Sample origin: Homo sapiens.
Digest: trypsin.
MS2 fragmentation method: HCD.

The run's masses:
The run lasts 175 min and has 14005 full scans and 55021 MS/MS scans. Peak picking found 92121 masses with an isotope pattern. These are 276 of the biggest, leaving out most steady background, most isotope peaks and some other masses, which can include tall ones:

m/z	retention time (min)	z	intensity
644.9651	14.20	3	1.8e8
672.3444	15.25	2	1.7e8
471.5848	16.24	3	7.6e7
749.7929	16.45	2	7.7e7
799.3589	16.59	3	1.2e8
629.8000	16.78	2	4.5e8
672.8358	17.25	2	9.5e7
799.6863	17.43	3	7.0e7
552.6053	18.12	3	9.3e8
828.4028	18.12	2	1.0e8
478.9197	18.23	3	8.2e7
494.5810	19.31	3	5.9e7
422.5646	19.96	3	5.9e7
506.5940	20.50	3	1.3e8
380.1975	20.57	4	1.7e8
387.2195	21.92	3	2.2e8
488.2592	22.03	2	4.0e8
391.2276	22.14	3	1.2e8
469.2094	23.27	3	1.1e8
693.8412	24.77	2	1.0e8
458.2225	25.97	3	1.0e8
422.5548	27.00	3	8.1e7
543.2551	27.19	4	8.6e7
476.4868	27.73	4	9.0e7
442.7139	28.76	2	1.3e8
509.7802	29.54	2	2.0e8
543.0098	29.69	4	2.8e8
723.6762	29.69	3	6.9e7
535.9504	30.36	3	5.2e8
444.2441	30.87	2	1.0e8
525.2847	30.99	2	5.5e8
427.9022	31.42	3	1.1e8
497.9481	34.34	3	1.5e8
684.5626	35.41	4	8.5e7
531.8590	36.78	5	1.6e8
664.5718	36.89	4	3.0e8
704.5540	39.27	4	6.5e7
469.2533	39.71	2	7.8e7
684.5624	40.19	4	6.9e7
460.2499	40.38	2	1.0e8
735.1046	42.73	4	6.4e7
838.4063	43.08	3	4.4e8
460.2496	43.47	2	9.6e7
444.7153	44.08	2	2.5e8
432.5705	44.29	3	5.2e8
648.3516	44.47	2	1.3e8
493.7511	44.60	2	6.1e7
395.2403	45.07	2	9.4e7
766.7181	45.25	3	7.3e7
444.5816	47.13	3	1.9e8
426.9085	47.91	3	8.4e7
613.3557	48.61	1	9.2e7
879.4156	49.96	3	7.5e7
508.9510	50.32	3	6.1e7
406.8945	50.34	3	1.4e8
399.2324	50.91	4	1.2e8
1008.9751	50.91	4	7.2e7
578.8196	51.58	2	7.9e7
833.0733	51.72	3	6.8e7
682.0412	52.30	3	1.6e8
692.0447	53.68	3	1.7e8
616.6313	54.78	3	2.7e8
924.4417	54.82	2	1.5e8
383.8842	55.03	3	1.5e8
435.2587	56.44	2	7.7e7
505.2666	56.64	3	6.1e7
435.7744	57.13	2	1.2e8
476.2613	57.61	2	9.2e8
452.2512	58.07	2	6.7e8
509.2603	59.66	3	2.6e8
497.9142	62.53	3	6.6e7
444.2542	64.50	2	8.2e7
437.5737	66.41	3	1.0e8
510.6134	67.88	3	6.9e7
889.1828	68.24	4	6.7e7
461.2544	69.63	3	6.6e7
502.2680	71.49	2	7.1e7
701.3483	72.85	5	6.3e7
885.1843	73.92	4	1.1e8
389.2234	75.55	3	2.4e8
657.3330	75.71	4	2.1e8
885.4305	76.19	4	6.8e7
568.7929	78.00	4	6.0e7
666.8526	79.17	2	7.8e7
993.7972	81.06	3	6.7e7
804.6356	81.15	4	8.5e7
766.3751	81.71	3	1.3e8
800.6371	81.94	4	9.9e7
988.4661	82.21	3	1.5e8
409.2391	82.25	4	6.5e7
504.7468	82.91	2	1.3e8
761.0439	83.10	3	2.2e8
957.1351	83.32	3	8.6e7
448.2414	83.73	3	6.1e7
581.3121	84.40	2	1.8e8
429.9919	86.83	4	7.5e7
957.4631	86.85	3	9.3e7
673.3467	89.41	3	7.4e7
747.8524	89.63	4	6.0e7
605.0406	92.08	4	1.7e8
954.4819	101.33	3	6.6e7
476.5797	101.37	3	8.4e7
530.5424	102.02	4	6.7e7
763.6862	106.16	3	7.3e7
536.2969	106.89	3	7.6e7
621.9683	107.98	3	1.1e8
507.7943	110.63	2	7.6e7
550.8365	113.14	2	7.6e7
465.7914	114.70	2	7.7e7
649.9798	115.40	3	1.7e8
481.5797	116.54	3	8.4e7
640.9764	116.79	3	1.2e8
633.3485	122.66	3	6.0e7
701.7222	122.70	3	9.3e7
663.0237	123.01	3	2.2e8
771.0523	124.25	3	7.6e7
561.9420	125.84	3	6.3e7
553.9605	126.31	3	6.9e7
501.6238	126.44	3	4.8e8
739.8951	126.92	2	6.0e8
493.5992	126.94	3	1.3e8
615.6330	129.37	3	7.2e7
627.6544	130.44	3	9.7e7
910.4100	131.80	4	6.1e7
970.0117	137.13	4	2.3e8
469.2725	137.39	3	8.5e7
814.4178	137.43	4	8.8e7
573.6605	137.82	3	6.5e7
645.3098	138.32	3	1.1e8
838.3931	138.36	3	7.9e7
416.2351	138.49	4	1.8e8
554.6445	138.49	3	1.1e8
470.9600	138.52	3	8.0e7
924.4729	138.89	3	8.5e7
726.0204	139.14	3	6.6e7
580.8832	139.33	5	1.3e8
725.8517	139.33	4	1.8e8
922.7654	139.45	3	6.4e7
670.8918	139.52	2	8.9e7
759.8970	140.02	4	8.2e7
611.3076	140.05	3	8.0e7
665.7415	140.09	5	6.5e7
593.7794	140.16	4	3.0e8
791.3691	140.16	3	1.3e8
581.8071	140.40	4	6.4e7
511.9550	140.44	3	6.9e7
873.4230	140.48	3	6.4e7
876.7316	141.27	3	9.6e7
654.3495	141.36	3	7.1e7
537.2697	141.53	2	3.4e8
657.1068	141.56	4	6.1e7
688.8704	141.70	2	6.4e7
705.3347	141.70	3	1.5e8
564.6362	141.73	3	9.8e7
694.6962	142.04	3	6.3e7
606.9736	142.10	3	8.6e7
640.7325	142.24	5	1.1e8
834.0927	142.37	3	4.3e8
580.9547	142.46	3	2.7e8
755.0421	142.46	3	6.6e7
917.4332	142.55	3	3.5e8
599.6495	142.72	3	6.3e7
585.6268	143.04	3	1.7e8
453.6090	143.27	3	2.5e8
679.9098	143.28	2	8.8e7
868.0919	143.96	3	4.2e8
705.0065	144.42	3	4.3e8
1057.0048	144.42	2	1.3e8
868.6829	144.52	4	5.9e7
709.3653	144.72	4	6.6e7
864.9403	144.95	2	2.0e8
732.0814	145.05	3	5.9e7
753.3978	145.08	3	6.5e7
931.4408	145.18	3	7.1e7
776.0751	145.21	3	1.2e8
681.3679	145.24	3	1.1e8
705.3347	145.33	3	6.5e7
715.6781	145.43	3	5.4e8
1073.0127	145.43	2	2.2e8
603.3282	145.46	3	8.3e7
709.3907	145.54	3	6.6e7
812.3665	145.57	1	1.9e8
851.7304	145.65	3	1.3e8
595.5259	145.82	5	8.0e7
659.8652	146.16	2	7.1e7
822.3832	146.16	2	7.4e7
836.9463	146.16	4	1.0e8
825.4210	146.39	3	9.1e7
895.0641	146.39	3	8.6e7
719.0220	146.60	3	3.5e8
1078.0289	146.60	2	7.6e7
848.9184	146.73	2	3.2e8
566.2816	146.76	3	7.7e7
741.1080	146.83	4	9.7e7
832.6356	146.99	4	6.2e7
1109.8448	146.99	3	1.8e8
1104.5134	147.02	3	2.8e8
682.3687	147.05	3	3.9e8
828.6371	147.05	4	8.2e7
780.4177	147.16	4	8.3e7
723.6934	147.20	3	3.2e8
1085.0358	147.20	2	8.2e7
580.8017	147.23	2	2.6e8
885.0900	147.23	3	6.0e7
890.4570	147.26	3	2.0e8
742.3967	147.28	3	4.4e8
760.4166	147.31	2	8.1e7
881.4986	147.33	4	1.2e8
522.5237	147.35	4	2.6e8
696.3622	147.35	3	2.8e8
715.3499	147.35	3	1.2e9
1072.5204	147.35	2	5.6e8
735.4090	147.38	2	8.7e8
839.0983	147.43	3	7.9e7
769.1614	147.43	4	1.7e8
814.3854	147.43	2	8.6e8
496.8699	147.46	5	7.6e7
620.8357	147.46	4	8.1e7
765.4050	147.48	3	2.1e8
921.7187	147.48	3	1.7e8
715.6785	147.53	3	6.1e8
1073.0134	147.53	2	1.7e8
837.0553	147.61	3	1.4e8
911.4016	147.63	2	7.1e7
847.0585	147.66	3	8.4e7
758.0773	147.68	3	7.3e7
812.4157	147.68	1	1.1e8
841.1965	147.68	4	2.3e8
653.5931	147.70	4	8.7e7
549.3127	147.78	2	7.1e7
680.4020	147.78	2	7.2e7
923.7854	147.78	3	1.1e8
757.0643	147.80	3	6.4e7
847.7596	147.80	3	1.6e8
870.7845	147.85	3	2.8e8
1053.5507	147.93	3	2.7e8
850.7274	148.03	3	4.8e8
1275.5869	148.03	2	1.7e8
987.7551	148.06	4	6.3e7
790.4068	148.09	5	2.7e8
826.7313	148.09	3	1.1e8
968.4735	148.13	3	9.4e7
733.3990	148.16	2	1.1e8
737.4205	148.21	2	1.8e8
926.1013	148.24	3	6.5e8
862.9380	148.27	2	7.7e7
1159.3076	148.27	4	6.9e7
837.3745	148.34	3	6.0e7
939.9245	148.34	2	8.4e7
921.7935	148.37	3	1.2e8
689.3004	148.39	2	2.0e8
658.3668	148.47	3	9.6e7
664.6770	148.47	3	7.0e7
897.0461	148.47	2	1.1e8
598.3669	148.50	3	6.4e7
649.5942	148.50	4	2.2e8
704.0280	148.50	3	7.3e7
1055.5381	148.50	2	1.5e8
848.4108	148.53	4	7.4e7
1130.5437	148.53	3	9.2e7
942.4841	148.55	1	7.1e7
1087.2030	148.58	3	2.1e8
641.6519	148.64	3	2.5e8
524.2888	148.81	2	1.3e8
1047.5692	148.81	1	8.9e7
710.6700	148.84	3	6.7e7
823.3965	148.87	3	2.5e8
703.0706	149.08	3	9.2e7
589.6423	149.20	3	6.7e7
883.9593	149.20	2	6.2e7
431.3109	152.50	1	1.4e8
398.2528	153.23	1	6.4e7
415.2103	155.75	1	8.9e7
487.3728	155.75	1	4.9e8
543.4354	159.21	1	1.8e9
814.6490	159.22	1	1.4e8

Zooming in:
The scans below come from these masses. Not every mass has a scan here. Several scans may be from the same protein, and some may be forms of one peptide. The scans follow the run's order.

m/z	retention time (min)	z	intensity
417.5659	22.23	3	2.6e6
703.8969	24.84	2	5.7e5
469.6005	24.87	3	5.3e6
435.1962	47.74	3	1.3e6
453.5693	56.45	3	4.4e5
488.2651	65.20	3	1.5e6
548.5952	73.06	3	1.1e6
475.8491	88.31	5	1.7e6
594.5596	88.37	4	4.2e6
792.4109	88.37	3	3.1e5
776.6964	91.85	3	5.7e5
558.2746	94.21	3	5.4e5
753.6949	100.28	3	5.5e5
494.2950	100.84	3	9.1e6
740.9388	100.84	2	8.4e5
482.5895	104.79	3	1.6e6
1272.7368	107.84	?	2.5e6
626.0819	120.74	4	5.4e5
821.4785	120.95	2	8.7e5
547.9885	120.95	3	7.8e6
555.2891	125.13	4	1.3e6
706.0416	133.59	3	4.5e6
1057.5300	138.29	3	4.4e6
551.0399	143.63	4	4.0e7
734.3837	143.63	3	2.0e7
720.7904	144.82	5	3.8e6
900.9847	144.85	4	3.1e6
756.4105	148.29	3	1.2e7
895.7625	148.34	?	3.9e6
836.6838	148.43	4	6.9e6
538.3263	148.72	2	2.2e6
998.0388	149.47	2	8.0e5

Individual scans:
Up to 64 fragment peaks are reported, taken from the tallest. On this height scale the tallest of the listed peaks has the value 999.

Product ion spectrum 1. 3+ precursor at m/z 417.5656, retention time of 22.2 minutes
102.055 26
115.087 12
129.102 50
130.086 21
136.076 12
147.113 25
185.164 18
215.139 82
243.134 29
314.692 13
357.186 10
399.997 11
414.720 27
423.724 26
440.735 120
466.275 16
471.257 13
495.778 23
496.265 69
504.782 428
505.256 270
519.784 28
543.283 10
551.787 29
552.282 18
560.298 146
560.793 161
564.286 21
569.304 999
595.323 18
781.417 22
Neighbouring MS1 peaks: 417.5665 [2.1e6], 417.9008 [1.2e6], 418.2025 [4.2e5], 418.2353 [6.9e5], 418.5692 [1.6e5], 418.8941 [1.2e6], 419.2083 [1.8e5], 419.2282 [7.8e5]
Identified fragments:
y1: 147.113
y3: 466.275
y4: 595.323
y6: 781.417
y8++: 504.782
y9++: 569.304
b2: 243.134
b8++: 471.257
y1-H2O: 129.102
y1-NH3: 130.086
y8-H2O++: 495.778
y8-NH3++: 496.265
y9-H2O++: 560.298
y9-NH3++: 560.793
a2: 215.139
int(EAR): 357.186
Imm-E: 102.055
Imm-Y: 136.076
Proposed peptide: IEARSVERYK [firm]

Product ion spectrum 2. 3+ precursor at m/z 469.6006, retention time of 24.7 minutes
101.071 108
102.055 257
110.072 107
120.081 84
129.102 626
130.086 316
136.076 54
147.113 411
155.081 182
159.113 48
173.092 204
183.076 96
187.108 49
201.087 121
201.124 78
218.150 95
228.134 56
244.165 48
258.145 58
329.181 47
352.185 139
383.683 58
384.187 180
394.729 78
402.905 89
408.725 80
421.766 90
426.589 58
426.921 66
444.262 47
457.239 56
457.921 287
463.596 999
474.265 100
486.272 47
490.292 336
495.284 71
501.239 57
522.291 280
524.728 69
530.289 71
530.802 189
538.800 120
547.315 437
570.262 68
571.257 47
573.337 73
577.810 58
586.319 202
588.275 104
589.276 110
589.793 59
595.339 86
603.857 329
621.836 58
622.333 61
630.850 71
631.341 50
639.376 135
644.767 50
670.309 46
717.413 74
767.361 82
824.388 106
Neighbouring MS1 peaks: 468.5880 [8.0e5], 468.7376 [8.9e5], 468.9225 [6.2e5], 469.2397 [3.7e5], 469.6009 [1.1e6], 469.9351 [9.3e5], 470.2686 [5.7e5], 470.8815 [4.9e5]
Identified fragments:
y1: 147.113
y2: 218.150
y4: 474.265
y5: 573.337
y7++: 421.766
y8++: 490.292
y9++: 547.315
y10++: 603.857
y10+++: 402.905
y11++: 639.376
y11+++: 426.589
b2: 201.087
b11++: 630.850
y1-H2O: 129.102
y1-NH3: 130.086
y2-NH3: 201.124
y3-NH3: 329.181
y4-NH3: 457.239
y9-NH3++: 538.800
y10-NH3++: 595.339
b2-H2O: 183.076
b6-H2O++: 352.185
b7-H2O++: 408.725
b9-H2O++: 522.291
b10-H2O++: 586.319
b11-H2O++: 621.836
b11-NH3++: 622.333
a1: 102.055
a2: 173.092
precursor-H2O+++: 463.596
int(LN): 228.134
Imm-Q: 101.071
Imm-H: 110.072
y11+++ isotope: 426.921
Proposed peptide: EALNHRIVQQAK [firm]

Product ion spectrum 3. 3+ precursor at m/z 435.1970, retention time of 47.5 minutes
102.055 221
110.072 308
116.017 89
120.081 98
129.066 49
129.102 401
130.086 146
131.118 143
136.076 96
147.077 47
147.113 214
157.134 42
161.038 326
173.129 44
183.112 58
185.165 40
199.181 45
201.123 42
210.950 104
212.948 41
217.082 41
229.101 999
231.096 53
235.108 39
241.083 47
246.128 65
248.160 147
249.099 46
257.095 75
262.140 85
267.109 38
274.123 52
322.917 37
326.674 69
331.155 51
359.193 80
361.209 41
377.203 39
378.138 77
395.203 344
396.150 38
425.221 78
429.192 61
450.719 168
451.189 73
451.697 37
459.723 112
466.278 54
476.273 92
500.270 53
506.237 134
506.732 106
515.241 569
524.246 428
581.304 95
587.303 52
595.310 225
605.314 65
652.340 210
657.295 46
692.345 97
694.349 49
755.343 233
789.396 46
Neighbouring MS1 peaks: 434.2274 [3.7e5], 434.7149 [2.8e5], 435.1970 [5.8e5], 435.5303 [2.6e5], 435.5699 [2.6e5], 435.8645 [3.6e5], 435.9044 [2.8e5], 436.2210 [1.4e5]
Identified fragments:
y1: 147.113
y3: 466.278
y4: 581.304
y5: 652.340
y5++: 326.674
y6: 789.396
y6++: 395.203
y7++: 459.723
y8++: 524.246
b2: 257.095
y1-H2O: 129.102
y1-NH3: 130.086
y2-NH3++: 147.077
y7-H2O++: 450.719
y8-H2O++: 515.241
a1: 116.017
a2: 229.101
precursor-H2O+++: 429.192
int(EH-H2O): 249.099
int(EH): 267.109
int(EEH-H2O): 378.138
int(EEH): 396.150
int(ADRY): 506.237
Imm-E: 102.055
Imm-H: 110.072
Imm-Y: 136.076
Proposed peptide: C[+39.9949]IEEHADRYK [fair]

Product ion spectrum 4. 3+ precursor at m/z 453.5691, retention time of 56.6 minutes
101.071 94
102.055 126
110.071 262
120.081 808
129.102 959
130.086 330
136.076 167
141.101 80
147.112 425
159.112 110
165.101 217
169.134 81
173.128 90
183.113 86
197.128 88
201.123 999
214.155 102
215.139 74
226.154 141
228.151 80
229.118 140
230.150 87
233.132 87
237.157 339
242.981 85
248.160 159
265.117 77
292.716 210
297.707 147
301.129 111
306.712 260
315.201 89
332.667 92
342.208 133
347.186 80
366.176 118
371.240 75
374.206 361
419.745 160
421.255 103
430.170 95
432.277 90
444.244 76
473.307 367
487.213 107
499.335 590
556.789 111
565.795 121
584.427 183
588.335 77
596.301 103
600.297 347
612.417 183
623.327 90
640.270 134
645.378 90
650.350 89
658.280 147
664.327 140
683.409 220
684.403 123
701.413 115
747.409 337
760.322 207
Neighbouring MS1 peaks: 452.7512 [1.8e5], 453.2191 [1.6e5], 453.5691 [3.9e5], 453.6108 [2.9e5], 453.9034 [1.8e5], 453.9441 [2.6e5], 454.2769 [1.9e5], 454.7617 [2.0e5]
Identified fragments:
y1: 147.112
y2: 248.160
y4: 473.307
y4++: 237.157
y5: 588.335
y6: 701.413
y7++: 419.745
y9++: 565.795
b2: 229.118
b5: 658.280
y1-H2O: 129.102
y1-NH3: 130.086
y2-H2O: 230.150
y4-H2O++: 228.151
y6-H2O: 683.409
y6-H2O++: 342.208
y9-H2O++: 556.789
b5-H2O: 640.270
a2: 201.123
int(HLD): 366.176
int(EYH): 430.170
Imm-E: 102.055
Imm-H: 110.071
Imm-Y: 136.076
Proposed peptide: DLEYHLDPKTK [firm]

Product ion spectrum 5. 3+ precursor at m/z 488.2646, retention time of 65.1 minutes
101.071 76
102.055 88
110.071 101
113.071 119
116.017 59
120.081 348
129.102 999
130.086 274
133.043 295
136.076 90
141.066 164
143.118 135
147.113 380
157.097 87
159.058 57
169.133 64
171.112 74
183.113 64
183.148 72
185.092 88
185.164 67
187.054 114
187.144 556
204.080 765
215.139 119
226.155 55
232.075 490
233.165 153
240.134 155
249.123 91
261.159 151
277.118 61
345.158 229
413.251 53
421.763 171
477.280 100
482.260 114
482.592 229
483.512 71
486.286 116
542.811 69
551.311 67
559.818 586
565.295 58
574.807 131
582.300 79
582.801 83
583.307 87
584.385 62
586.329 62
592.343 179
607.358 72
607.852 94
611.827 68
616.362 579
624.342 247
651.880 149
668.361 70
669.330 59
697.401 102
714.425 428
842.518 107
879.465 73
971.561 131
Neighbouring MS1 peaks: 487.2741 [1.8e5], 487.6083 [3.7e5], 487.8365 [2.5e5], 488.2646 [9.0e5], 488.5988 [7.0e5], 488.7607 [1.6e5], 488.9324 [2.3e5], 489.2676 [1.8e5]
Identified fragments:
y1: 147.113
y2: 261.159
y6: 714.425
y7: 842.518
y7++: 421.763
y8: 971.561
y8++: 486.286
y9++: 559.818
y10++: 616.362
y11++: 651.880
b2: 232.075
b3: 345.158
y1-H2O: 129.102
y1-NH3: 130.086
y6-NH3: 697.401
y7-NH3++: 413.251
y8-H2O++: 477.280
y9-NH3++: 551.311
y10-H2O++: 607.358
y10-NH3++: 607.852
a1: 133.043
a2: 204.080
precursor-H2O+++: 482.260
precursor-NH3+++: 482.592
int(KP): 226.155
int(FE-CO): 249.123
int(FE): 277.118
Imm-E: 102.055
Imm-F: 120.081
Proposed peptide: C[+57.0215]ALFEKPRLSNK [firm]

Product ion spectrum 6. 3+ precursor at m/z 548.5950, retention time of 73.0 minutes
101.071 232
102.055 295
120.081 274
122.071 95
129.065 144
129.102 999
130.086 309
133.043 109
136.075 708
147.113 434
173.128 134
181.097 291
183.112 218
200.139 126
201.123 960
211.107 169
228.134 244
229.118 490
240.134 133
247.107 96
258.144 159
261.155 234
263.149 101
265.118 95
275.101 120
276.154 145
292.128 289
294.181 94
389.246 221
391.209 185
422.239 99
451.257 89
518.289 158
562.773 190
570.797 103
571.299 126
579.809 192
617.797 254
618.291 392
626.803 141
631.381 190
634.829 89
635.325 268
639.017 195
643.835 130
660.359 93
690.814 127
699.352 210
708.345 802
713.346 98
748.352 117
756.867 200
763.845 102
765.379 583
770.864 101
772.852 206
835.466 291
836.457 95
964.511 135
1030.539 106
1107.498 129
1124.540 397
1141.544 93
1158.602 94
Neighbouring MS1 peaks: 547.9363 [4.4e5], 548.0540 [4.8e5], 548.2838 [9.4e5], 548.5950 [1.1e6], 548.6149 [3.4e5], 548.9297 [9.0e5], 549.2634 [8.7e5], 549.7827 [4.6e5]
Identified fragments:
y1: 147.113
y2: 261.155
y3: 389.246
y4: 518.289
y5: 631.381
y7: 835.466
y8: 964.511
y9: 1124.540
y9++: 562.773
y10++: 626.803
y12++: 772.852
b2: 229.118
y1-H2O: 129.102
y1-NH3: 130.086
y10-H2O++: 617.797
y10-NH3++: 618.291
y12-H2O++: 763.845
b2-H2O: 211.107
a2: 201.123
int(EK-H2O): 240.134
int(EK): 258.144
int(YQ): 292.128
Imm-Q: 101.071
Imm-E: 102.055
Imm-F: 120.081
Imm-C(cam): 133.043
Imm-Y: 136.075
Proposed peptide: VEYQC[+57.0215]EGFLEKNK [firm]

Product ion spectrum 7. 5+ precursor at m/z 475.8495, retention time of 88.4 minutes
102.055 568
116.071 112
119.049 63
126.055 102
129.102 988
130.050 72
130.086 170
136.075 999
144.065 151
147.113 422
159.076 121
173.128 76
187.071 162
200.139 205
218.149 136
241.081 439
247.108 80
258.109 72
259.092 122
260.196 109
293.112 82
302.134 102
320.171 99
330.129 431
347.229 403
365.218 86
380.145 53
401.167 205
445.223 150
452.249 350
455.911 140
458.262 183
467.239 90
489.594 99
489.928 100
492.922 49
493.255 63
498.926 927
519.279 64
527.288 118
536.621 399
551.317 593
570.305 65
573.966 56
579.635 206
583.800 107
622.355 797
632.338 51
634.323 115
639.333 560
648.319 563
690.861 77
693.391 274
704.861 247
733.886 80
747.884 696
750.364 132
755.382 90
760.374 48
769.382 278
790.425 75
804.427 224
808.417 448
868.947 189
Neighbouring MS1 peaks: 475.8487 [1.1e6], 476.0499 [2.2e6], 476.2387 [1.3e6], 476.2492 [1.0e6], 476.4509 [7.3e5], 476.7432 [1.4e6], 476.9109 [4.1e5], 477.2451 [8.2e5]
Identified fragments:
y1: 147.113
y2: 260.196
y3: 347.229
y5: 639.333
y5++: 320.171
b2: 200.139
b12+++: 455.911
b13++: 747.884
b13+++: 498.926
b14++: 804.427
b14+++: 536.621
b15++: 868.947
b15+++: 579.635
y1-H2O: 129.102
y1-NH3: 130.086
y4-H2O: 458.262
y6-H2O: 750.364
y14-NH3++: 808.417
int(EE-H2O): 241.081
int(GAE): 258.109
int(EE): 259.092
int(EY): 293.112
int(YES): 380.145
Imm-E: 102.055
Imm-Y: 136.075
Proposed peptide: AKEEERPQIRGAELEYESLK [good]

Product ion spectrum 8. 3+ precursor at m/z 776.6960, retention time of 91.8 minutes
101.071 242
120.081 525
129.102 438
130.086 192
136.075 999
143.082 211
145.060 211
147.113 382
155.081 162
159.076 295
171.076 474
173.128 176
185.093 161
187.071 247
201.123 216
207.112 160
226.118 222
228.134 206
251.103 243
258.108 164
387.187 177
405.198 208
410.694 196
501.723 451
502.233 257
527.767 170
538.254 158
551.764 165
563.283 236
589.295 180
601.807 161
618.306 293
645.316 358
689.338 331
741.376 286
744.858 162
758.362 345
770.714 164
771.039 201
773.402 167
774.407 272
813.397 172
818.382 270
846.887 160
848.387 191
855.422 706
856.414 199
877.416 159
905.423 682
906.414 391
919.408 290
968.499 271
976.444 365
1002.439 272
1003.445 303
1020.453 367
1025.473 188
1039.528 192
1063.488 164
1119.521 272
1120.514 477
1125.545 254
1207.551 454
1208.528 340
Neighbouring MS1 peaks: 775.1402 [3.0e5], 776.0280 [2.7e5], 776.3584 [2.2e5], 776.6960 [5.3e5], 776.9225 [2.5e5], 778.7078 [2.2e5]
Identified fragments:
y1: 147.113
y3: 405.198
y5: 618.306
y6: 689.338
y7: 818.382
y8: 905.423
y9: 976.444
y10: 1063.488
y11: 1120.514
y12: 1207.551
y16++: 813.397
b4: 538.254
b6: 848.387
b7: 919.408
b8: 1020.453
b9: 1119.521
y1-H2O: 129.102
y1-NH3: 130.086
y3-H2O: 387.187
b8-H2O: 1002.439
b8-NH3: 1003.445
b8-H2O++: 501.723
b9-NH3++: 551.764
a2: 207.112
int(SG): 145.060
int(SA): 159.076
int(TV-CO): 173.128
int(TV): 201.123
Imm-F: 120.081
Imm-Y: 136.075
Proposed peptide: YAM[+15.9949]RYFATVSGSASEANVEEK isolated at M+2 [firm]

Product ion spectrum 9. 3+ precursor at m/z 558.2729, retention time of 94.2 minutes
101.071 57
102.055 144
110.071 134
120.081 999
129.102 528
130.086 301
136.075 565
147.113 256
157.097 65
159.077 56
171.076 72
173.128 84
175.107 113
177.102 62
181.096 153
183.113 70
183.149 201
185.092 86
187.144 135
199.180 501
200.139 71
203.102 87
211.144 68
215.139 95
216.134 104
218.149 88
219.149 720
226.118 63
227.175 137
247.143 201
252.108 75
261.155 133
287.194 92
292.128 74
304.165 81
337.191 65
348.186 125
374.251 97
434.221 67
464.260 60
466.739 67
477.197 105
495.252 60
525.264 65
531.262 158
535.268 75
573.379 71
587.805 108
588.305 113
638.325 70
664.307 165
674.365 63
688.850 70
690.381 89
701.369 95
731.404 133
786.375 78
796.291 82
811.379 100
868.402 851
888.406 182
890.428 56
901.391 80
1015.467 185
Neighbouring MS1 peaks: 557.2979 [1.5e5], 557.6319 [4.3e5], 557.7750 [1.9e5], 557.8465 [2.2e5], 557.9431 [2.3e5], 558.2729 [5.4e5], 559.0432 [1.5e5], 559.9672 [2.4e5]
Identified fragments:
y1: 147.113
y4: 525.264
y6: 786.375
y7: 901.391
b6: 701.369
y1-H2O: 129.102
y1-NH3: 130.086
Imm-F: 120.081
Imm-Y: 136.075
Proposed peptide: M[+15.9949]LRLGNADNFNYTK [good]

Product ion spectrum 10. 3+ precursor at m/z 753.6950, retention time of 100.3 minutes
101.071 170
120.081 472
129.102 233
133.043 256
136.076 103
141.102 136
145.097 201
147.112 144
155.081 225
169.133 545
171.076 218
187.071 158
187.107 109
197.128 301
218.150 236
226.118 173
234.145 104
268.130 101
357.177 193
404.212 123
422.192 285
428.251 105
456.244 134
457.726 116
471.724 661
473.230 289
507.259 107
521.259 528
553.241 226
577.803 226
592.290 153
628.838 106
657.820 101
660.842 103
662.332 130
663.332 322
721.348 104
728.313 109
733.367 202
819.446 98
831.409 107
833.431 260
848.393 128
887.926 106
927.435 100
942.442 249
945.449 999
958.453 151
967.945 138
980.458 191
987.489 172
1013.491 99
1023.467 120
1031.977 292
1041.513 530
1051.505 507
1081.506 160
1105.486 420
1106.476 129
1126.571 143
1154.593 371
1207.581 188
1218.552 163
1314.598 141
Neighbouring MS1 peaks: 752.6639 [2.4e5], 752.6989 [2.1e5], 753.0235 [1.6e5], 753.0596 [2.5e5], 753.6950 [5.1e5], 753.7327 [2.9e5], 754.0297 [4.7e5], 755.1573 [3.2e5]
Identified fragments:
y1: 147.112
y2: 218.150
y6: 662.332
y7: 733.367
y8: 848.393
y9: 945.449
y9++: 473.230
y10: 1105.486
y10++: 553.241
y11: 1218.552
y16++: 887.926
y17++: 967.945
y18++: 1031.977
y19++: 1081.506
b2: 197.128
b7++: 422.192
b8: 942.442
b8++: 471.724
b9: 1041.513
b9++: 521.259
b10: 1154.593
b10++: 577.803
b11++: 657.820
y1-H2O: 129.102
y9-H2O: 927.435
y18-NH3++: 1023.467
a2: 169.133
int(DA): 187.071
Imm-Q: 101.071
Imm-C(cam): 133.043
Proposed peptide: PVQC[+57.0215]SRDVVIC[+57.0215]PDASLEDAK [firm]

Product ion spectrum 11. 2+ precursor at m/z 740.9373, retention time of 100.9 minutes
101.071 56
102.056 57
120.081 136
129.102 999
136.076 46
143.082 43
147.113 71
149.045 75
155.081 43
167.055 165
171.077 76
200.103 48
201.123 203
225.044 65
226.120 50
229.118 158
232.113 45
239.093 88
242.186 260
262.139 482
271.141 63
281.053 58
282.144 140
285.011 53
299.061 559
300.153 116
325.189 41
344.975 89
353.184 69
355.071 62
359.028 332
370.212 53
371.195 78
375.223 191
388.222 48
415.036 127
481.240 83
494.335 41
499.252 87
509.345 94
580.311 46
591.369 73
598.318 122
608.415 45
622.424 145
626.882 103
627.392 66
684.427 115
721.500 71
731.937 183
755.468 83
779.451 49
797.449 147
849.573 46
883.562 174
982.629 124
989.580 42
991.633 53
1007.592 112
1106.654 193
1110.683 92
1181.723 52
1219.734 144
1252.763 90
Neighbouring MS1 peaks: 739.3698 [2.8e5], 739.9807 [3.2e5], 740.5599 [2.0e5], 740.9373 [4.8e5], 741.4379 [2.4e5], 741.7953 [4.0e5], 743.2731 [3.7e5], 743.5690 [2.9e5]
Identified fragments:
y2: 262.139
y3: 375.223
y6: 684.427
y7: 755.468
y8: 883.562
y9: 982.629
y10: 1110.683
y11: 1181.723
y11++: 591.369
y12: 1252.763
y12++: 626.882
b2: 229.118
b3: 300.153
b4: 371.195
b5: 499.252
b6: 598.318
b8: 797.449
b10: 1007.592
b11: 1106.654
b12: 1219.734
b3-H2O: 282.144
b4-H2O: 353.184
b5-H2O: 481.240
b6-H2O: 580.311
b8-H2O: 779.451
b10-H2O: 989.580
a1: 102.056
a2: 201.123
precursor-H2O++: 731.937
int(AA): 143.082
int(AQ): 200.103
int(LK): 242.186
int(AAQ): 271.141
Imm-Q: 101.071
Proposed peptide: EVAAQVKAPLVLKD [firm]

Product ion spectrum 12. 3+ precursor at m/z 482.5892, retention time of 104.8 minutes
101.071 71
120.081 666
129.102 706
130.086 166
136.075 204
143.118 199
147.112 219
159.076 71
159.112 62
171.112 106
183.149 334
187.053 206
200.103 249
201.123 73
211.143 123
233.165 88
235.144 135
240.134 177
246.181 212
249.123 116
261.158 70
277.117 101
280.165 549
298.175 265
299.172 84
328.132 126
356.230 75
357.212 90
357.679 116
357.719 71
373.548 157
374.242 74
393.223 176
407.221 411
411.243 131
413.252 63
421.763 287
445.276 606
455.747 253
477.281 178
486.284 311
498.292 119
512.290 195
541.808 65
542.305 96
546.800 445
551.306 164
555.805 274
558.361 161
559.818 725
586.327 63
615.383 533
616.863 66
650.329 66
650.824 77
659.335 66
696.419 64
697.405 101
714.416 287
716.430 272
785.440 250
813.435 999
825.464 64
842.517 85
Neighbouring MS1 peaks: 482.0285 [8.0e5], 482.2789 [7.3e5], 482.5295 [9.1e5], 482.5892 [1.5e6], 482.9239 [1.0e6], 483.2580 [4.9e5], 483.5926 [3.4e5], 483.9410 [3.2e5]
Against scan 5, this peptide measures about 17.03 Da lighter. Recurring here: that scan's y1, y2, y6, y7, y7++, y8++ and y9++. Moved by the same mass: scan 5's b3 to 328.132.
Identified fragments:
y1: 147.112
y2: 261.158
y6: 714.416
y6++: 357.719
y7: 842.517
y7++: 421.763
y8++: 486.284
y9++: 559.818
y9+++: 373.548
y10+++: 411.243
b3: 328.132
b11++: 650.329
y1-H2O: 129.102
y1-NH3: 130.086
y6-H2O: 696.419
y6-NH3: 697.405
y7-NH3++: 413.252
y8-H2O++: 477.281
y9-NH3++: 551.306
a2: 187.053
Imm-F: 120.081
Proposed peptide: C[+39.9949]ALFEKPRLSNK [fair]

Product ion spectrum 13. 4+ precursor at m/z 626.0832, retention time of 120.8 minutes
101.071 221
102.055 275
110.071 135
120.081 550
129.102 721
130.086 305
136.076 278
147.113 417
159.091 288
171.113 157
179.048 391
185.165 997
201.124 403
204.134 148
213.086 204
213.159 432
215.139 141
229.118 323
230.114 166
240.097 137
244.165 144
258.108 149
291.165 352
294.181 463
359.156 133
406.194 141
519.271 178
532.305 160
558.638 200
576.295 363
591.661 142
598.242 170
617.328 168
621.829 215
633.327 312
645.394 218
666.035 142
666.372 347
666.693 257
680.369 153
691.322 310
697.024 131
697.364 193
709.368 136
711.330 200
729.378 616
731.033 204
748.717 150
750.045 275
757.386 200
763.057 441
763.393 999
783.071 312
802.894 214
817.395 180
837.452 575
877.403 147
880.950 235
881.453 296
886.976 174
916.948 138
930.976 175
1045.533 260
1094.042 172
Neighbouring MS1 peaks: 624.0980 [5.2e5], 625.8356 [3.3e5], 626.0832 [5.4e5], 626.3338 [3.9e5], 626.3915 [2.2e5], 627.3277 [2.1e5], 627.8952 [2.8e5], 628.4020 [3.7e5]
Identified fragments:
y1: 147.113
y4: 532.305
y5: 645.394
y11++: 680.369
y14++: 837.452
y14+++: 558.638
y15++: 886.976
y15+++: 591.661
b2: 258.108
b3: 359.156
y1-H2O: 129.102
y1-NH3: 130.086
b2-H2O: 240.097
b5-H2O: 598.242
b6-H2O: 711.330
a1: 101.071
a2: 230.114
precursor-NH3++++: 621.829
Imm-E: 102.055
Proposed peptide: QETEQLVSNLKEENTLLKQEK [good]

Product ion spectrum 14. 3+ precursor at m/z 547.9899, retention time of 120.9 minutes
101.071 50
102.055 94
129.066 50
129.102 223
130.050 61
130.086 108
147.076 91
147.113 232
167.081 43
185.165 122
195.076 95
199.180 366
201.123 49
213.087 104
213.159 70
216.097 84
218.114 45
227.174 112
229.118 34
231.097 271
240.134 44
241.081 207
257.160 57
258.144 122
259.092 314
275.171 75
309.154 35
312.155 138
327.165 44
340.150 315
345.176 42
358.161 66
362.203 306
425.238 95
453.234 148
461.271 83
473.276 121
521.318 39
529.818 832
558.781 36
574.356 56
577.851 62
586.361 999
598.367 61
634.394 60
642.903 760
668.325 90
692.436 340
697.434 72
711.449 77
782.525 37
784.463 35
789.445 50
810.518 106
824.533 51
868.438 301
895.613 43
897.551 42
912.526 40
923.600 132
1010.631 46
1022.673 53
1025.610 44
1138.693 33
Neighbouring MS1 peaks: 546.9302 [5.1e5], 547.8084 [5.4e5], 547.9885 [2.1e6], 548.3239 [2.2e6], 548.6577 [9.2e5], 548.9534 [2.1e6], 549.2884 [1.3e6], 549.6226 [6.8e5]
Identified fragments:
y1: 147.113
y2: 275.171
y3: 362.203
y4: 461.271
y5: 574.356
y7: 789.445
y8++: 473.276
y9++: 529.818
y10++: 586.361
y11++: 642.903
y12++: 692.436
b2: 259.092
b3: 358.161
y1-H2O: 129.102
y1-NH3: 130.086
y2-H2O: 257.160
y2-NH3: 258.144
y3-NH3: 345.176
y10-NH3++: 577.851
y11-NH3++: 634.394
b2-H2O: 241.081
b3-H2O: 340.150
b4-H2O: 453.234
a1: 102.055
a2: 231.097
int(VL-CO): 185.165
int(LI-CO): 199.180
int(EV-CO): 201.123
int(VL): 213.159
int(SQ): 216.097
int(LI): 227.174
int(EV): 229.118
Imm-Q: 101.071
Proposed peptide: EEVLILRSQLVSQK [firm]

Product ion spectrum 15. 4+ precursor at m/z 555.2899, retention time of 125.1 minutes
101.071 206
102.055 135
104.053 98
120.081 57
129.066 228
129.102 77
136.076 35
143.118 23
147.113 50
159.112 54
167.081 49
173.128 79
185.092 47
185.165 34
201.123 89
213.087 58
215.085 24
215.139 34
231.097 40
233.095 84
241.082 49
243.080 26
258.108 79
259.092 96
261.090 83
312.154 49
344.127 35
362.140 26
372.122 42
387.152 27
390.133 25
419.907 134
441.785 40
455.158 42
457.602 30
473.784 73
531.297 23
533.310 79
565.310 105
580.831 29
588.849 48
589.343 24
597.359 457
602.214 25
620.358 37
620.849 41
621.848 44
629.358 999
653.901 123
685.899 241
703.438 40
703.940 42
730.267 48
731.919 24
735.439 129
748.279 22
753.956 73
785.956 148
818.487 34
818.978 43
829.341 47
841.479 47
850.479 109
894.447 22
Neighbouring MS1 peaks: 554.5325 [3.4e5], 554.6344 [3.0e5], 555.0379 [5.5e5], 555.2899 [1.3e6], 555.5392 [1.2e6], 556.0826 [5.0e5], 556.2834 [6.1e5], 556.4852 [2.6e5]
Identified fragments:
y1: 147.113
y3++: 159.112
y8++: 473.784
y9++: 531.297
y10++: 580.831
y11++: 629.358
y11+++: 419.907
y12++: 685.899
y12+++: 457.602
y13++: 735.439
y14++: 785.956
y15++: 850.479
b2: 129.066
b3: 258.108
b4: 387.152
b7: 748.279
y1-H2O: 129.102
y8-CH4SO++: 441.785
y11-CH4SO++: 597.359
y11-H2O++: 620.358
y11-NH3++: 620.849
y12-CH4SO++: 653.901
y13-CH4SO++: 703.438
y14-CH4SO++: 753.956
y15-H2O++: 841.479
b7-H2O: 730.267
b8-H2O: 829.341
a2: 101.071
int(TV-CO): 173.128
int(TV): 201.123
int(ET-H2O): 213.087
int(ET): 231.097
int(EM-CO): 233.095
int(EE-H2O): 241.082
int(EM-H2O): 243.080
int(EE): 259.092
int(EM): 261.090
int(PVD): 312.154
int(MET-H2O): 344.127
int(MET): 362.140
int(EEM-H2O): 372.122
int(EEM): 390.133
Imm-E: 102.055
Imm-M: 104.053
y13-CH4SO++ isotope: 703.940
Proposed peptide: GAEEMETVIPVDVM[+15.9949]RRAGIK isolated at M+1 [firm]

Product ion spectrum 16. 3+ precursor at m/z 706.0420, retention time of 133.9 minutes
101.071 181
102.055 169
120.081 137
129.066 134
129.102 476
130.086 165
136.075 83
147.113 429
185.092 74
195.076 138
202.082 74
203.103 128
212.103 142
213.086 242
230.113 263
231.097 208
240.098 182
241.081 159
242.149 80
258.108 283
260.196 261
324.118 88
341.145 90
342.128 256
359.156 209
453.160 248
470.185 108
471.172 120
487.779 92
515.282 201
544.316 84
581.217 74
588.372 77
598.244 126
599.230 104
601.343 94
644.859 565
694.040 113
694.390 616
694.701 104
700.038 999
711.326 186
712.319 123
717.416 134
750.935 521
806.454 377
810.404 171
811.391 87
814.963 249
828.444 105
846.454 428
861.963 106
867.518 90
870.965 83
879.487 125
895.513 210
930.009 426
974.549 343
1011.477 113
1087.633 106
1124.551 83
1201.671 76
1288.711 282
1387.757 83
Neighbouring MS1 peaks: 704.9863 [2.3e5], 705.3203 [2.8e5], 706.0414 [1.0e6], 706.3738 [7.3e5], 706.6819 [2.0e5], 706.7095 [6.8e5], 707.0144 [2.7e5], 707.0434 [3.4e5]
Relative to scan 13, this peptide measures about 385.20 Da lighter. Recurring here: scan 13's b2, b3 and y1. Moved by the same mass, divided by the ion's charge: that scan's y5 to 260.196 (y2 here), y11++ to 487.779 (y8++ here), y14++ to 644.859 (y11++ here), y15++ to 694.390 (y12++ here).
Identified fragments:
y1: 147.113
y2: 260.196
y5: 588.372
y6: 717.416
y7: 846.454
y8: 974.549
y8++: 487.779
y9: 1087.633
y9++: 544.316
y10: 1201.671
y10++: 601.343
y11: 1288.711
y11++: 644.859
y12++: 694.390
y13++: 750.935
y14++: 814.963
y15++: 879.487
y16++: 930.009
b2: 258.108
b3: 359.156
y1-H2O: 129.102
y1-NH3: 130.086
y7-H2O: 828.444
y14-NH3++: 806.454
y15-NH3++: 870.965
b2-H2O: 240.098
b2-NH3: 241.081
b3-H2O: 341.145
b3-NH3: 342.128
b4-H2O: 470.185
b4-NH3: 471.172
b5-H2O: 598.244
b5-NH3: 599.230
b6-H2O: 711.326
b6-NH3: 712.319
b7-H2O: 810.404
b9-H2O: 1011.477
b10-H2O: 1124.551
a1: 101.071
a2: 230.113
precursor-H2O+++: 700.038
int(SN): 202.082
int(ET-CO): 203.103
int(ET-H2O): 213.086
int(ET): 231.097
int(QL): 242.149
Imm-E: 102.055
Proposed peptide: QETEQLVSNLKEENTLLK [firm]

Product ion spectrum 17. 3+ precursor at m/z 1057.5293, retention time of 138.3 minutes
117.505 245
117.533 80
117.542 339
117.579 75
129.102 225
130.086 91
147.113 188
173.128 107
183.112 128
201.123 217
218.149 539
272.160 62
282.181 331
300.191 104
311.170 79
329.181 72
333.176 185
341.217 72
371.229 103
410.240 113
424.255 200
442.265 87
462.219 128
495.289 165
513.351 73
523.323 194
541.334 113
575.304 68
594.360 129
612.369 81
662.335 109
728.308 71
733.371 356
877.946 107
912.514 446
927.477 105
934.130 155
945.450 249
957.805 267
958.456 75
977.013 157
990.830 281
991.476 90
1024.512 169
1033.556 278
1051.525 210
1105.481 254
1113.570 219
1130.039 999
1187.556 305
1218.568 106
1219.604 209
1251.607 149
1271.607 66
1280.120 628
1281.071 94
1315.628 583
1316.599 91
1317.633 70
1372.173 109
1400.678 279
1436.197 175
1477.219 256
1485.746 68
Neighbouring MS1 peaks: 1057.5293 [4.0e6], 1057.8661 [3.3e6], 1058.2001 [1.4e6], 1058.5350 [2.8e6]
Relative to scan 10, this peptide measures about 911.50 Da heavier. The peaks in common include scan 10's y1, y2, y6, y7, y9, y10 and y11. Shifted by that mass, divided by the ion's charge: that scan's b7++ to 877.946 (b17++ here), b8++ to 927.477 (b18++ here), b9++ to 977.013 (b19++ here), b10++ to 1033.556 (b20++ here), b11++ to 1113.570 (b21++ here).
Identified fragments:
y1: 147.113
y2: 218.149
y3: 333.176
y4: 462.219
y5: 575.304
y6: 662.335
y7: 733.371
y9: 945.450
y10: 1105.481
y11: 1218.568
y12: 1317.633
y20++: 1130.039
y21++: 1187.556
y22++: 1251.607
y23++: 1280.120
y24++: 1315.628
y25++: 1372.173
y26++: 1400.678
y27++: 1436.197
y27+++: 957.805
y28++: 1485.746
y28+++: 990.830
y29+++: 1024.512
b2: 201.123
b3: 300.191
b4: 371.229
b6: 541.334
b7: 612.369
b10: 912.514
b17++: 877.946
b18++: 927.477
b19++: 977.013
b20++: 1033.556
b21++: 1113.570
b23++: 1219.604
b28++: 1477.219
y1-H2O: 129.102
y1-NH3: 130.086
y23-NH3++: 1271.607
b2-H2O: 183.112
b3-H2O: 282.181
b5-H2O: 410.240
b6-H2O: 523.323
b7-H2O: 594.360
a2: 173.128
precursor-H2O+++: 1051.525
int(TVA): 272.160
int(TVAG): 329.181
int(VAGL): 341.217
Proposed peptide: VTVAGLAGKDPVQC[+57.0215]SRDVVIC[+57.0215]PDASLEDAK [firm]

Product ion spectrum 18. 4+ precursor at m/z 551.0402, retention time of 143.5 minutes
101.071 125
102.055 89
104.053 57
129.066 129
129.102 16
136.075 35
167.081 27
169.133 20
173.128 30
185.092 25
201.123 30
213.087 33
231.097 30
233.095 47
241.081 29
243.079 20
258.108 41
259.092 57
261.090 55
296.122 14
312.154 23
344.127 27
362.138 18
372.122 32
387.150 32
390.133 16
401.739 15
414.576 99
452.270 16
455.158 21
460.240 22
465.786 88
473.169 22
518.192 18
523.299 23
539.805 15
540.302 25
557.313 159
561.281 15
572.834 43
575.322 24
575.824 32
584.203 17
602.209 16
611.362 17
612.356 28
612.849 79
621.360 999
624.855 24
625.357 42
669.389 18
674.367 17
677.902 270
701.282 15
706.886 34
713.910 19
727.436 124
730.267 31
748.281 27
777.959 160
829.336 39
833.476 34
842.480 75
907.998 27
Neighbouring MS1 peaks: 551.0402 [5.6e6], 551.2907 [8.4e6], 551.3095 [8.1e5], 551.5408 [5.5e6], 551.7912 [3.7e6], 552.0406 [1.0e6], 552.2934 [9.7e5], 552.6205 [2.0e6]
Identified fragments:
y8++: 465.786
y9++: 523.299
y10++: 572.834
y11++: 621.360
y11+++: 414.576
y12++: 677.902
y12+++: 452.270
y13++: 727.436
y14++: 777.959
y15++: 842.480
y16++: 907.998
b2: 129.066
b3: 258.108
b4: 387.150
b5: 518.192
b7: 748.281
y1-H2O: 129.102
y11-H2O++: 612.356
y11-NH3++: 612.849
y12-NH3++: 669.389
y15-H2O++: 833.476
b7-H2O: 730.267
b8-H2O: 829.336
a2: 101.071
int(TV-CO): 173.128
int(TV): 201.123
int(ET-H2O): 213.087
int(ET): 231.097
int(EM-CO): 233.095
int(EE-H2O): 241.081
int(EM-H2O): 243.079
int(EE): 259.092
int(EM): 261.090
int(PVD): 312.154
int(MET-H2O): 344.127
int(MET): 362.138
int(EEM-H2O): 372.122
int(EEM): 390.133
Imm-E: 102.055
Imm-M: 104.053
Proposed peptide: GAEEMETVIPVDVMRRAGIK [firm]

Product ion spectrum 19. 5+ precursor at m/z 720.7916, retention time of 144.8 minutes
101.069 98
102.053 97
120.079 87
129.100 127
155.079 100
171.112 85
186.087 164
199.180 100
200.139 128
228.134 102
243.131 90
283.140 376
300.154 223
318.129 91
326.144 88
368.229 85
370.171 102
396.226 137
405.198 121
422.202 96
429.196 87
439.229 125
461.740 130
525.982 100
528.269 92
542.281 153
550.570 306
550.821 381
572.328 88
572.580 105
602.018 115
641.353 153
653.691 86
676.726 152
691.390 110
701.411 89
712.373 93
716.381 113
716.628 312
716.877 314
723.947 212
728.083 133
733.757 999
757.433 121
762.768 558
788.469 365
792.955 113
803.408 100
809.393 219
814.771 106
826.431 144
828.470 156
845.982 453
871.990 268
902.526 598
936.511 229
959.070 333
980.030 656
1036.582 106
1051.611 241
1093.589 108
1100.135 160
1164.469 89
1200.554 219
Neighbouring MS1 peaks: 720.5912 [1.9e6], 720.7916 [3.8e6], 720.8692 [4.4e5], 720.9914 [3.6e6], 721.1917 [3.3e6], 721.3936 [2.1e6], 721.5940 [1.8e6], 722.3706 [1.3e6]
Identified fragments:
y12++: 723.947
y13++: 788.469
y13+++: 525.982
y14++: 845.982
y15++: 902.526
y15+++: 602.018
y16++: 959.070
y18++: 1051.611
y18+++: 701.411
y19++: 1100.135
y19+++: 733.757
y20+++: 762.768
b2: 171.112
b3: 300.154
b5: 542.281
b6: 641.353
b8: 826.431
b11: 1200.554
int(GQ): 186.087
int(NI-CO): 200.139
int(NI): 228.134
int(PGQ): 283.140
int(SPGQ): 370.171
int(PGQI): 396.226
int(GELE): 429.196
Imm-Q: 101.069
Proposed peptide: IGELEVGQMENISPGQIIDEPIRPVNIPRKEK isolated at M+1 [good]

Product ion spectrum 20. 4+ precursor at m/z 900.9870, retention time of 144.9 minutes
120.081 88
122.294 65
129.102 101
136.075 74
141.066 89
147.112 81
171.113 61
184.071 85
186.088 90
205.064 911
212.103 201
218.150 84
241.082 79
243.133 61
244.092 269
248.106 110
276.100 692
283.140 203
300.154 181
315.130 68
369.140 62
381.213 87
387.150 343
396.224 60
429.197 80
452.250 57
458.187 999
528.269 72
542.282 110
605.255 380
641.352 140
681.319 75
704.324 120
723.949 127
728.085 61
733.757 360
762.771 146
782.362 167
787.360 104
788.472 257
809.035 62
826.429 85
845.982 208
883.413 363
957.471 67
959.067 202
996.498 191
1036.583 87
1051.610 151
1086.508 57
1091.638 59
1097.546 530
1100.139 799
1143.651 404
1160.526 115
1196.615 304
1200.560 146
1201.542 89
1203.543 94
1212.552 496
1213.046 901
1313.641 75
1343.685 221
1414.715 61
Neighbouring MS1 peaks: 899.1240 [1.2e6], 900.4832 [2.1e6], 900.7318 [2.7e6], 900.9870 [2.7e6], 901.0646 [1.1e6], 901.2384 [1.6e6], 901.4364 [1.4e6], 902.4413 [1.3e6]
Identified fragments:
y1: 147.112
y12++: 723.949
y13++: 788.472
y14++: 845.982
y16++: 959.067
y18++: 1051.610
y19++: 1100.139
y19+++: 733.757
y20++: 1143.651
y20+++: 762.771
b2: 171.113
b3: 300.154
b5: 542.282
b6: 641.352
b8: 826.429
b9: 957.471
b10: 1086.508
b11: 1200.560
b12: 1313.641
y1-H2O: 129.102
int(PGQ): 283.140
int(PGQI): 396.224
int(GELE): 429.197
Proposed peptide: IGELEVGQMENISPGQIIDEPIRPVNIPRKEK isolated at M+2 [firm]

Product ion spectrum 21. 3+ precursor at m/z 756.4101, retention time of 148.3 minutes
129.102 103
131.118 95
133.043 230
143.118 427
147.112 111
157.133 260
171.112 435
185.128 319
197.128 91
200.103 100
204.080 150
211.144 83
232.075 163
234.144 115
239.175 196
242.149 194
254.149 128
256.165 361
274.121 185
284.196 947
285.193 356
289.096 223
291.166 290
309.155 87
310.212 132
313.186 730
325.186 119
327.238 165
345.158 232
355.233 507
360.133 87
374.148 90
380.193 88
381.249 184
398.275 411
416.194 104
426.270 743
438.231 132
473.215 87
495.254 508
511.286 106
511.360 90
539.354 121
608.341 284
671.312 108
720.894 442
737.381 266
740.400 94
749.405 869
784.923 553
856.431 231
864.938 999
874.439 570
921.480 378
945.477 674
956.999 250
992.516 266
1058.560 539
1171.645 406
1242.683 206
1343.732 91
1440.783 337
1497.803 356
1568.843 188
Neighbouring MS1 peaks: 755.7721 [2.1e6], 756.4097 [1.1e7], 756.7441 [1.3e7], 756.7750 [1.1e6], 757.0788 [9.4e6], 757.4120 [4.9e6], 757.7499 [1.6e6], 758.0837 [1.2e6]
Identified fragments:
y1: 147.112
y2: 234.144
y3: 291.166
y4: 438.231
y5: 495.254
y6: 608.341
y7: 737.381
y8: 874.439
y9: 945.477
y10: 1058.560
y11: 1171.645
y12: 1242.683
y13: 1343.732
y14: 1440.783
y14++: 720.894
y15: 1497.803
y15++: 749.405
y16: 1568.843
y16++: 784.923
y17++: 864.938
y18++: 921.480
y19++: 956.999
y20++: 992.516
b2: 171.112
b3: 284.196
b4: 355.233
b5: 426.270
b6: 539.354
y1-H2O: 129.102
y8-H2O: 856.431
y15-H2O++: 740.400
a2: 143.118
a4: 327.238
a5: 398.275
a6: 511.360
int(IA-CO): 157.133
int(IA): 185.128
int(C[+57.0215]A-CO): 204.080
int(C[+57.0215]A): 232.075
int(IAA): 256.165
int(IC[+57.0215]): 274.121
int(C[+57.0215]AG): 289.096
int(AIC[+57.0215]): 345.158
int(HEI): 380.193
int(AAIC[+57.0215]): 416.194
Imm-C(cam): 133.043
Proposed peptide: GLIAAIC[+57.0215]AGPTALLAHEIGFGSK [firm]

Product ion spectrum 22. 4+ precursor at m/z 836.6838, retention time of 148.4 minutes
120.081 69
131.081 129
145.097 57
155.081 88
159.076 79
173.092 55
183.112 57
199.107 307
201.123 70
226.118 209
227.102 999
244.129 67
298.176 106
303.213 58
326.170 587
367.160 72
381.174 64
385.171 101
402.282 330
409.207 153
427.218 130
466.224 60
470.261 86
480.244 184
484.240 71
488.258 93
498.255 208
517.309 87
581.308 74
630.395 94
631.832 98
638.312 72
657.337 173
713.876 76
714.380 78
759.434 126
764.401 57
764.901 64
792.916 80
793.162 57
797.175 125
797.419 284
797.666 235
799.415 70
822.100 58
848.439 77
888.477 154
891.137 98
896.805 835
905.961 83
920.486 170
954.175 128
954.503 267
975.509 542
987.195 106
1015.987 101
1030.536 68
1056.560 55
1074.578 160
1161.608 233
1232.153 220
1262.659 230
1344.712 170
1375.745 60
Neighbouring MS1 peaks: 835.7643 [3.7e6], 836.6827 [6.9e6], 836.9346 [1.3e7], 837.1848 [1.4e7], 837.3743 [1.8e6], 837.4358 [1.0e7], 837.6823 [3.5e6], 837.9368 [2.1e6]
Identified fragments:
y2: 303.213
y3: 402.282
y4: 517.309
y5: 630.395
y6: 759.434
y7: 888.477
y8: 975.509
y8++: 488.258
y9: 1074.578
y10: 1161.608
y10++: 581.308
y11: 1262.659
y11++: 631.832
y12: 1375.745
y21++: 1232.153
y24++: 1344.712
y24+++: 896.805
y25+++: 920.486
y26+++: 954.175
y27+++: 987.195
b2: 159.076
b4: 385.171
b5: 484.240
y9-H2O: 1056.560
b4-H2O: 367.160
b5-H2O: 466.224
b7-H2O: 638.312
a2: 131.081
int(TA-CO): 145.097
int(PG): 155.081
int(TA): 173.092
int(VT-H2O): 183.112
int(PE-CO): 199.107
int(VT): 201.123
int(APG): 226.118
int(PE): 227.102
int(PEV): 326.170
int(PEVT): 427.218
int(PEVTA): 498.255
y26+++ isotope: 954.503
Proposed peptide: SAPEVTAPGAPAYRVLMEQLTSVSEELDVRK [firm]

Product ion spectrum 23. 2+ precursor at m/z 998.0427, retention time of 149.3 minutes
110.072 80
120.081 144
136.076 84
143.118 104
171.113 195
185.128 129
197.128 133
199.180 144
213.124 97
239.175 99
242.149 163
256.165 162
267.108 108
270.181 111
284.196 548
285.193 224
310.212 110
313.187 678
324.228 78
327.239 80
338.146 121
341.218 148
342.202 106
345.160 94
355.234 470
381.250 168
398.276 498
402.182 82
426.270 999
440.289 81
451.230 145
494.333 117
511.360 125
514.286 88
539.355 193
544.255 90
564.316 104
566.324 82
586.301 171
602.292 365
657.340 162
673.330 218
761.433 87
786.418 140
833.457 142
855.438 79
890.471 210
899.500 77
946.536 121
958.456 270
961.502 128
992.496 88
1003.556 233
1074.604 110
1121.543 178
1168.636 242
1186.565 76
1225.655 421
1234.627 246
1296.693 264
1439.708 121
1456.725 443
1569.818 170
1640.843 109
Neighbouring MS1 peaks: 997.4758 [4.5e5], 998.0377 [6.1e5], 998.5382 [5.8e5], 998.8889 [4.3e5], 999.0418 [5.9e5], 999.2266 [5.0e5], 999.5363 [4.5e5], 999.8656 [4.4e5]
Compared with scan 21, the neutral mass is about 272.14 Da lighter. Shared peaks include scan 21's b2, b3, b4, b5 and b6. Moved by the same mass: scan 21's y8 to 602.292 (y5 here), y9 to 673.330 (y6 here), y10 to 786.418 (y7 here), y11 to 899.500 (y8 here), y14 to 1168.636 (y11 here).
Identified fragments:
y5: 602.292
y6: 673.330
y7: 786.418
y8: 899.500
y11: 1168.636
y12: 1225.655
y13: 1296.693
y14: 1456.725
y15: 1569.818
y16: 1640.843
b2: 171.113
b3: 284.196
b4: 355.234
b5: 426.270
b6: 539.355
a2: 143.118
a4: 327.239
a5: 398.276
a6: 511.360
int(IA): 185.128
int(IAA): 256.165
int(HE): 267.108
int(AHE): 338.146
int(AIC[+57.0215]): 345.160
int(IC[+57.0215]AG): 402.182
int(LAHE): 451.230
Imm-H: 110.072
Imm-F: 120.081
Proposed peptide: GLIAAIC[+57.0215]AGPTALLAHEIGF [firm]

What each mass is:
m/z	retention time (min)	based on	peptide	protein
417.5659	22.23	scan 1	IEARSVERYK	MYO5A
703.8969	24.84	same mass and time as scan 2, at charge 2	EALNHRIVQQAK	MYO5A
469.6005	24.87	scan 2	EALNHRIVQQAK	MYO5A
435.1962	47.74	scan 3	C[+39.9949]IEEHADRYK (uncertain)	MYO5A, if the peptide is right
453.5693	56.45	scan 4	DLEYHLDPKTK	MYO5A
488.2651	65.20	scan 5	C[+57.0215]ALFEKPRLSNK	MYO5A
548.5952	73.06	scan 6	VEYQC[+57.0215]EGFLEKNK	MYO5A
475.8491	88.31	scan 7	AKEEERPQIRGAELEYESLK	MYO5A
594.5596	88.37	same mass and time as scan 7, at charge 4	AKEEERPQIRGAELEYESLK	MYO5A
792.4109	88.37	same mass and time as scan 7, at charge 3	AKEEERPQIRGAELEYESLK	MYO5A
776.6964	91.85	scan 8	YAM[+15.9949]RYFATVSGSASEANVEEK isolated at M+2	MYO5A
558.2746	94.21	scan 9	M[+15.9949]LRLGNADNFNYTK	MYO5A
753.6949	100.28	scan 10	PVQC[+57.0215]SRDVVIC[+57.0215]PDASLEDAK	PARK7
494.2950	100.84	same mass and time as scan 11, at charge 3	EVAAQVKAPLVLKD	PARK7
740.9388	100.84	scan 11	EVAAQVKAPLVLKD	PARK7
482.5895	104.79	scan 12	C[+39.9949]ALFEKPRLSNK (uncertain)	MYO5A, if the peptide is right
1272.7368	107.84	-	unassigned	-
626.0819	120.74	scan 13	QETEQLVSNLKEENTLLKQEK	MYO5A
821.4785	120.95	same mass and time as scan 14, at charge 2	EEVLILRSQLVSQK	MYO5A
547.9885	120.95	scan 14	EEVLILRSQLVSQK	MYO5A
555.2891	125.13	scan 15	GAEEMETVIPVDVM[+15.9949]RRAGIK isolated at M+1	PARK7
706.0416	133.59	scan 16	QETEQLVSNLKEENTLLK	MYO5A
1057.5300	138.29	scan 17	VTVAGLAGKDPVQC[+57.0215]SRDVVIC[+57.0215]PDASLEDAK	PARK7
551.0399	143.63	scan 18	GAEEMETVIPVDVMRRAGIK	PARK7
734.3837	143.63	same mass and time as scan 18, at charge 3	GAEEMETVIPVDVMRRAGIK	PARK7
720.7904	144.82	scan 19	IGELEVGQMENISPGQIIDEPIRPVNIPRKEK isolated at M+1	MYO5A
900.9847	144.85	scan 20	IGELEVGQMENISPGQIIDEPIRPVNIPRKEK isolated at M+2	MYO5A
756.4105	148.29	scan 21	GLIAAIC[+57.0215]AGPTALLAHEIGFGSK	PARK7
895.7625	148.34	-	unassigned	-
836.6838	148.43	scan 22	SAPEVTAPGAPAYRVLMEQLTSVSEELDVRK	MYO5A
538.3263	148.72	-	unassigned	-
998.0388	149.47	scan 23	GLIAAIC[+57.0215]AGPTALLAHEIGF	PARK7

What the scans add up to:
- Scans 1, 2, 4, 5, 6, 7, 8, 9, 13, 14, 16, 19, 20 and 22: 13 peptides of Unconventional myosin-Va (MYO5A, Q9Y4I1). These scans cover residues 47-57, 175-195, 276-289, 535-546, 557-569, 910-919, 1018-1050, 1188-1207, 1233-1277 and 1440-1471 of its 1855 residues. Scans 3 and 12 may belong here too.
- Scans 10, 11, 15, 17, 18, 21 and 23: 6 peptides of Parkinson disease protein 7 (PARK7, Q99497). These scans cover residues 13-62, 100-122 and 176-189 of its 189 residues.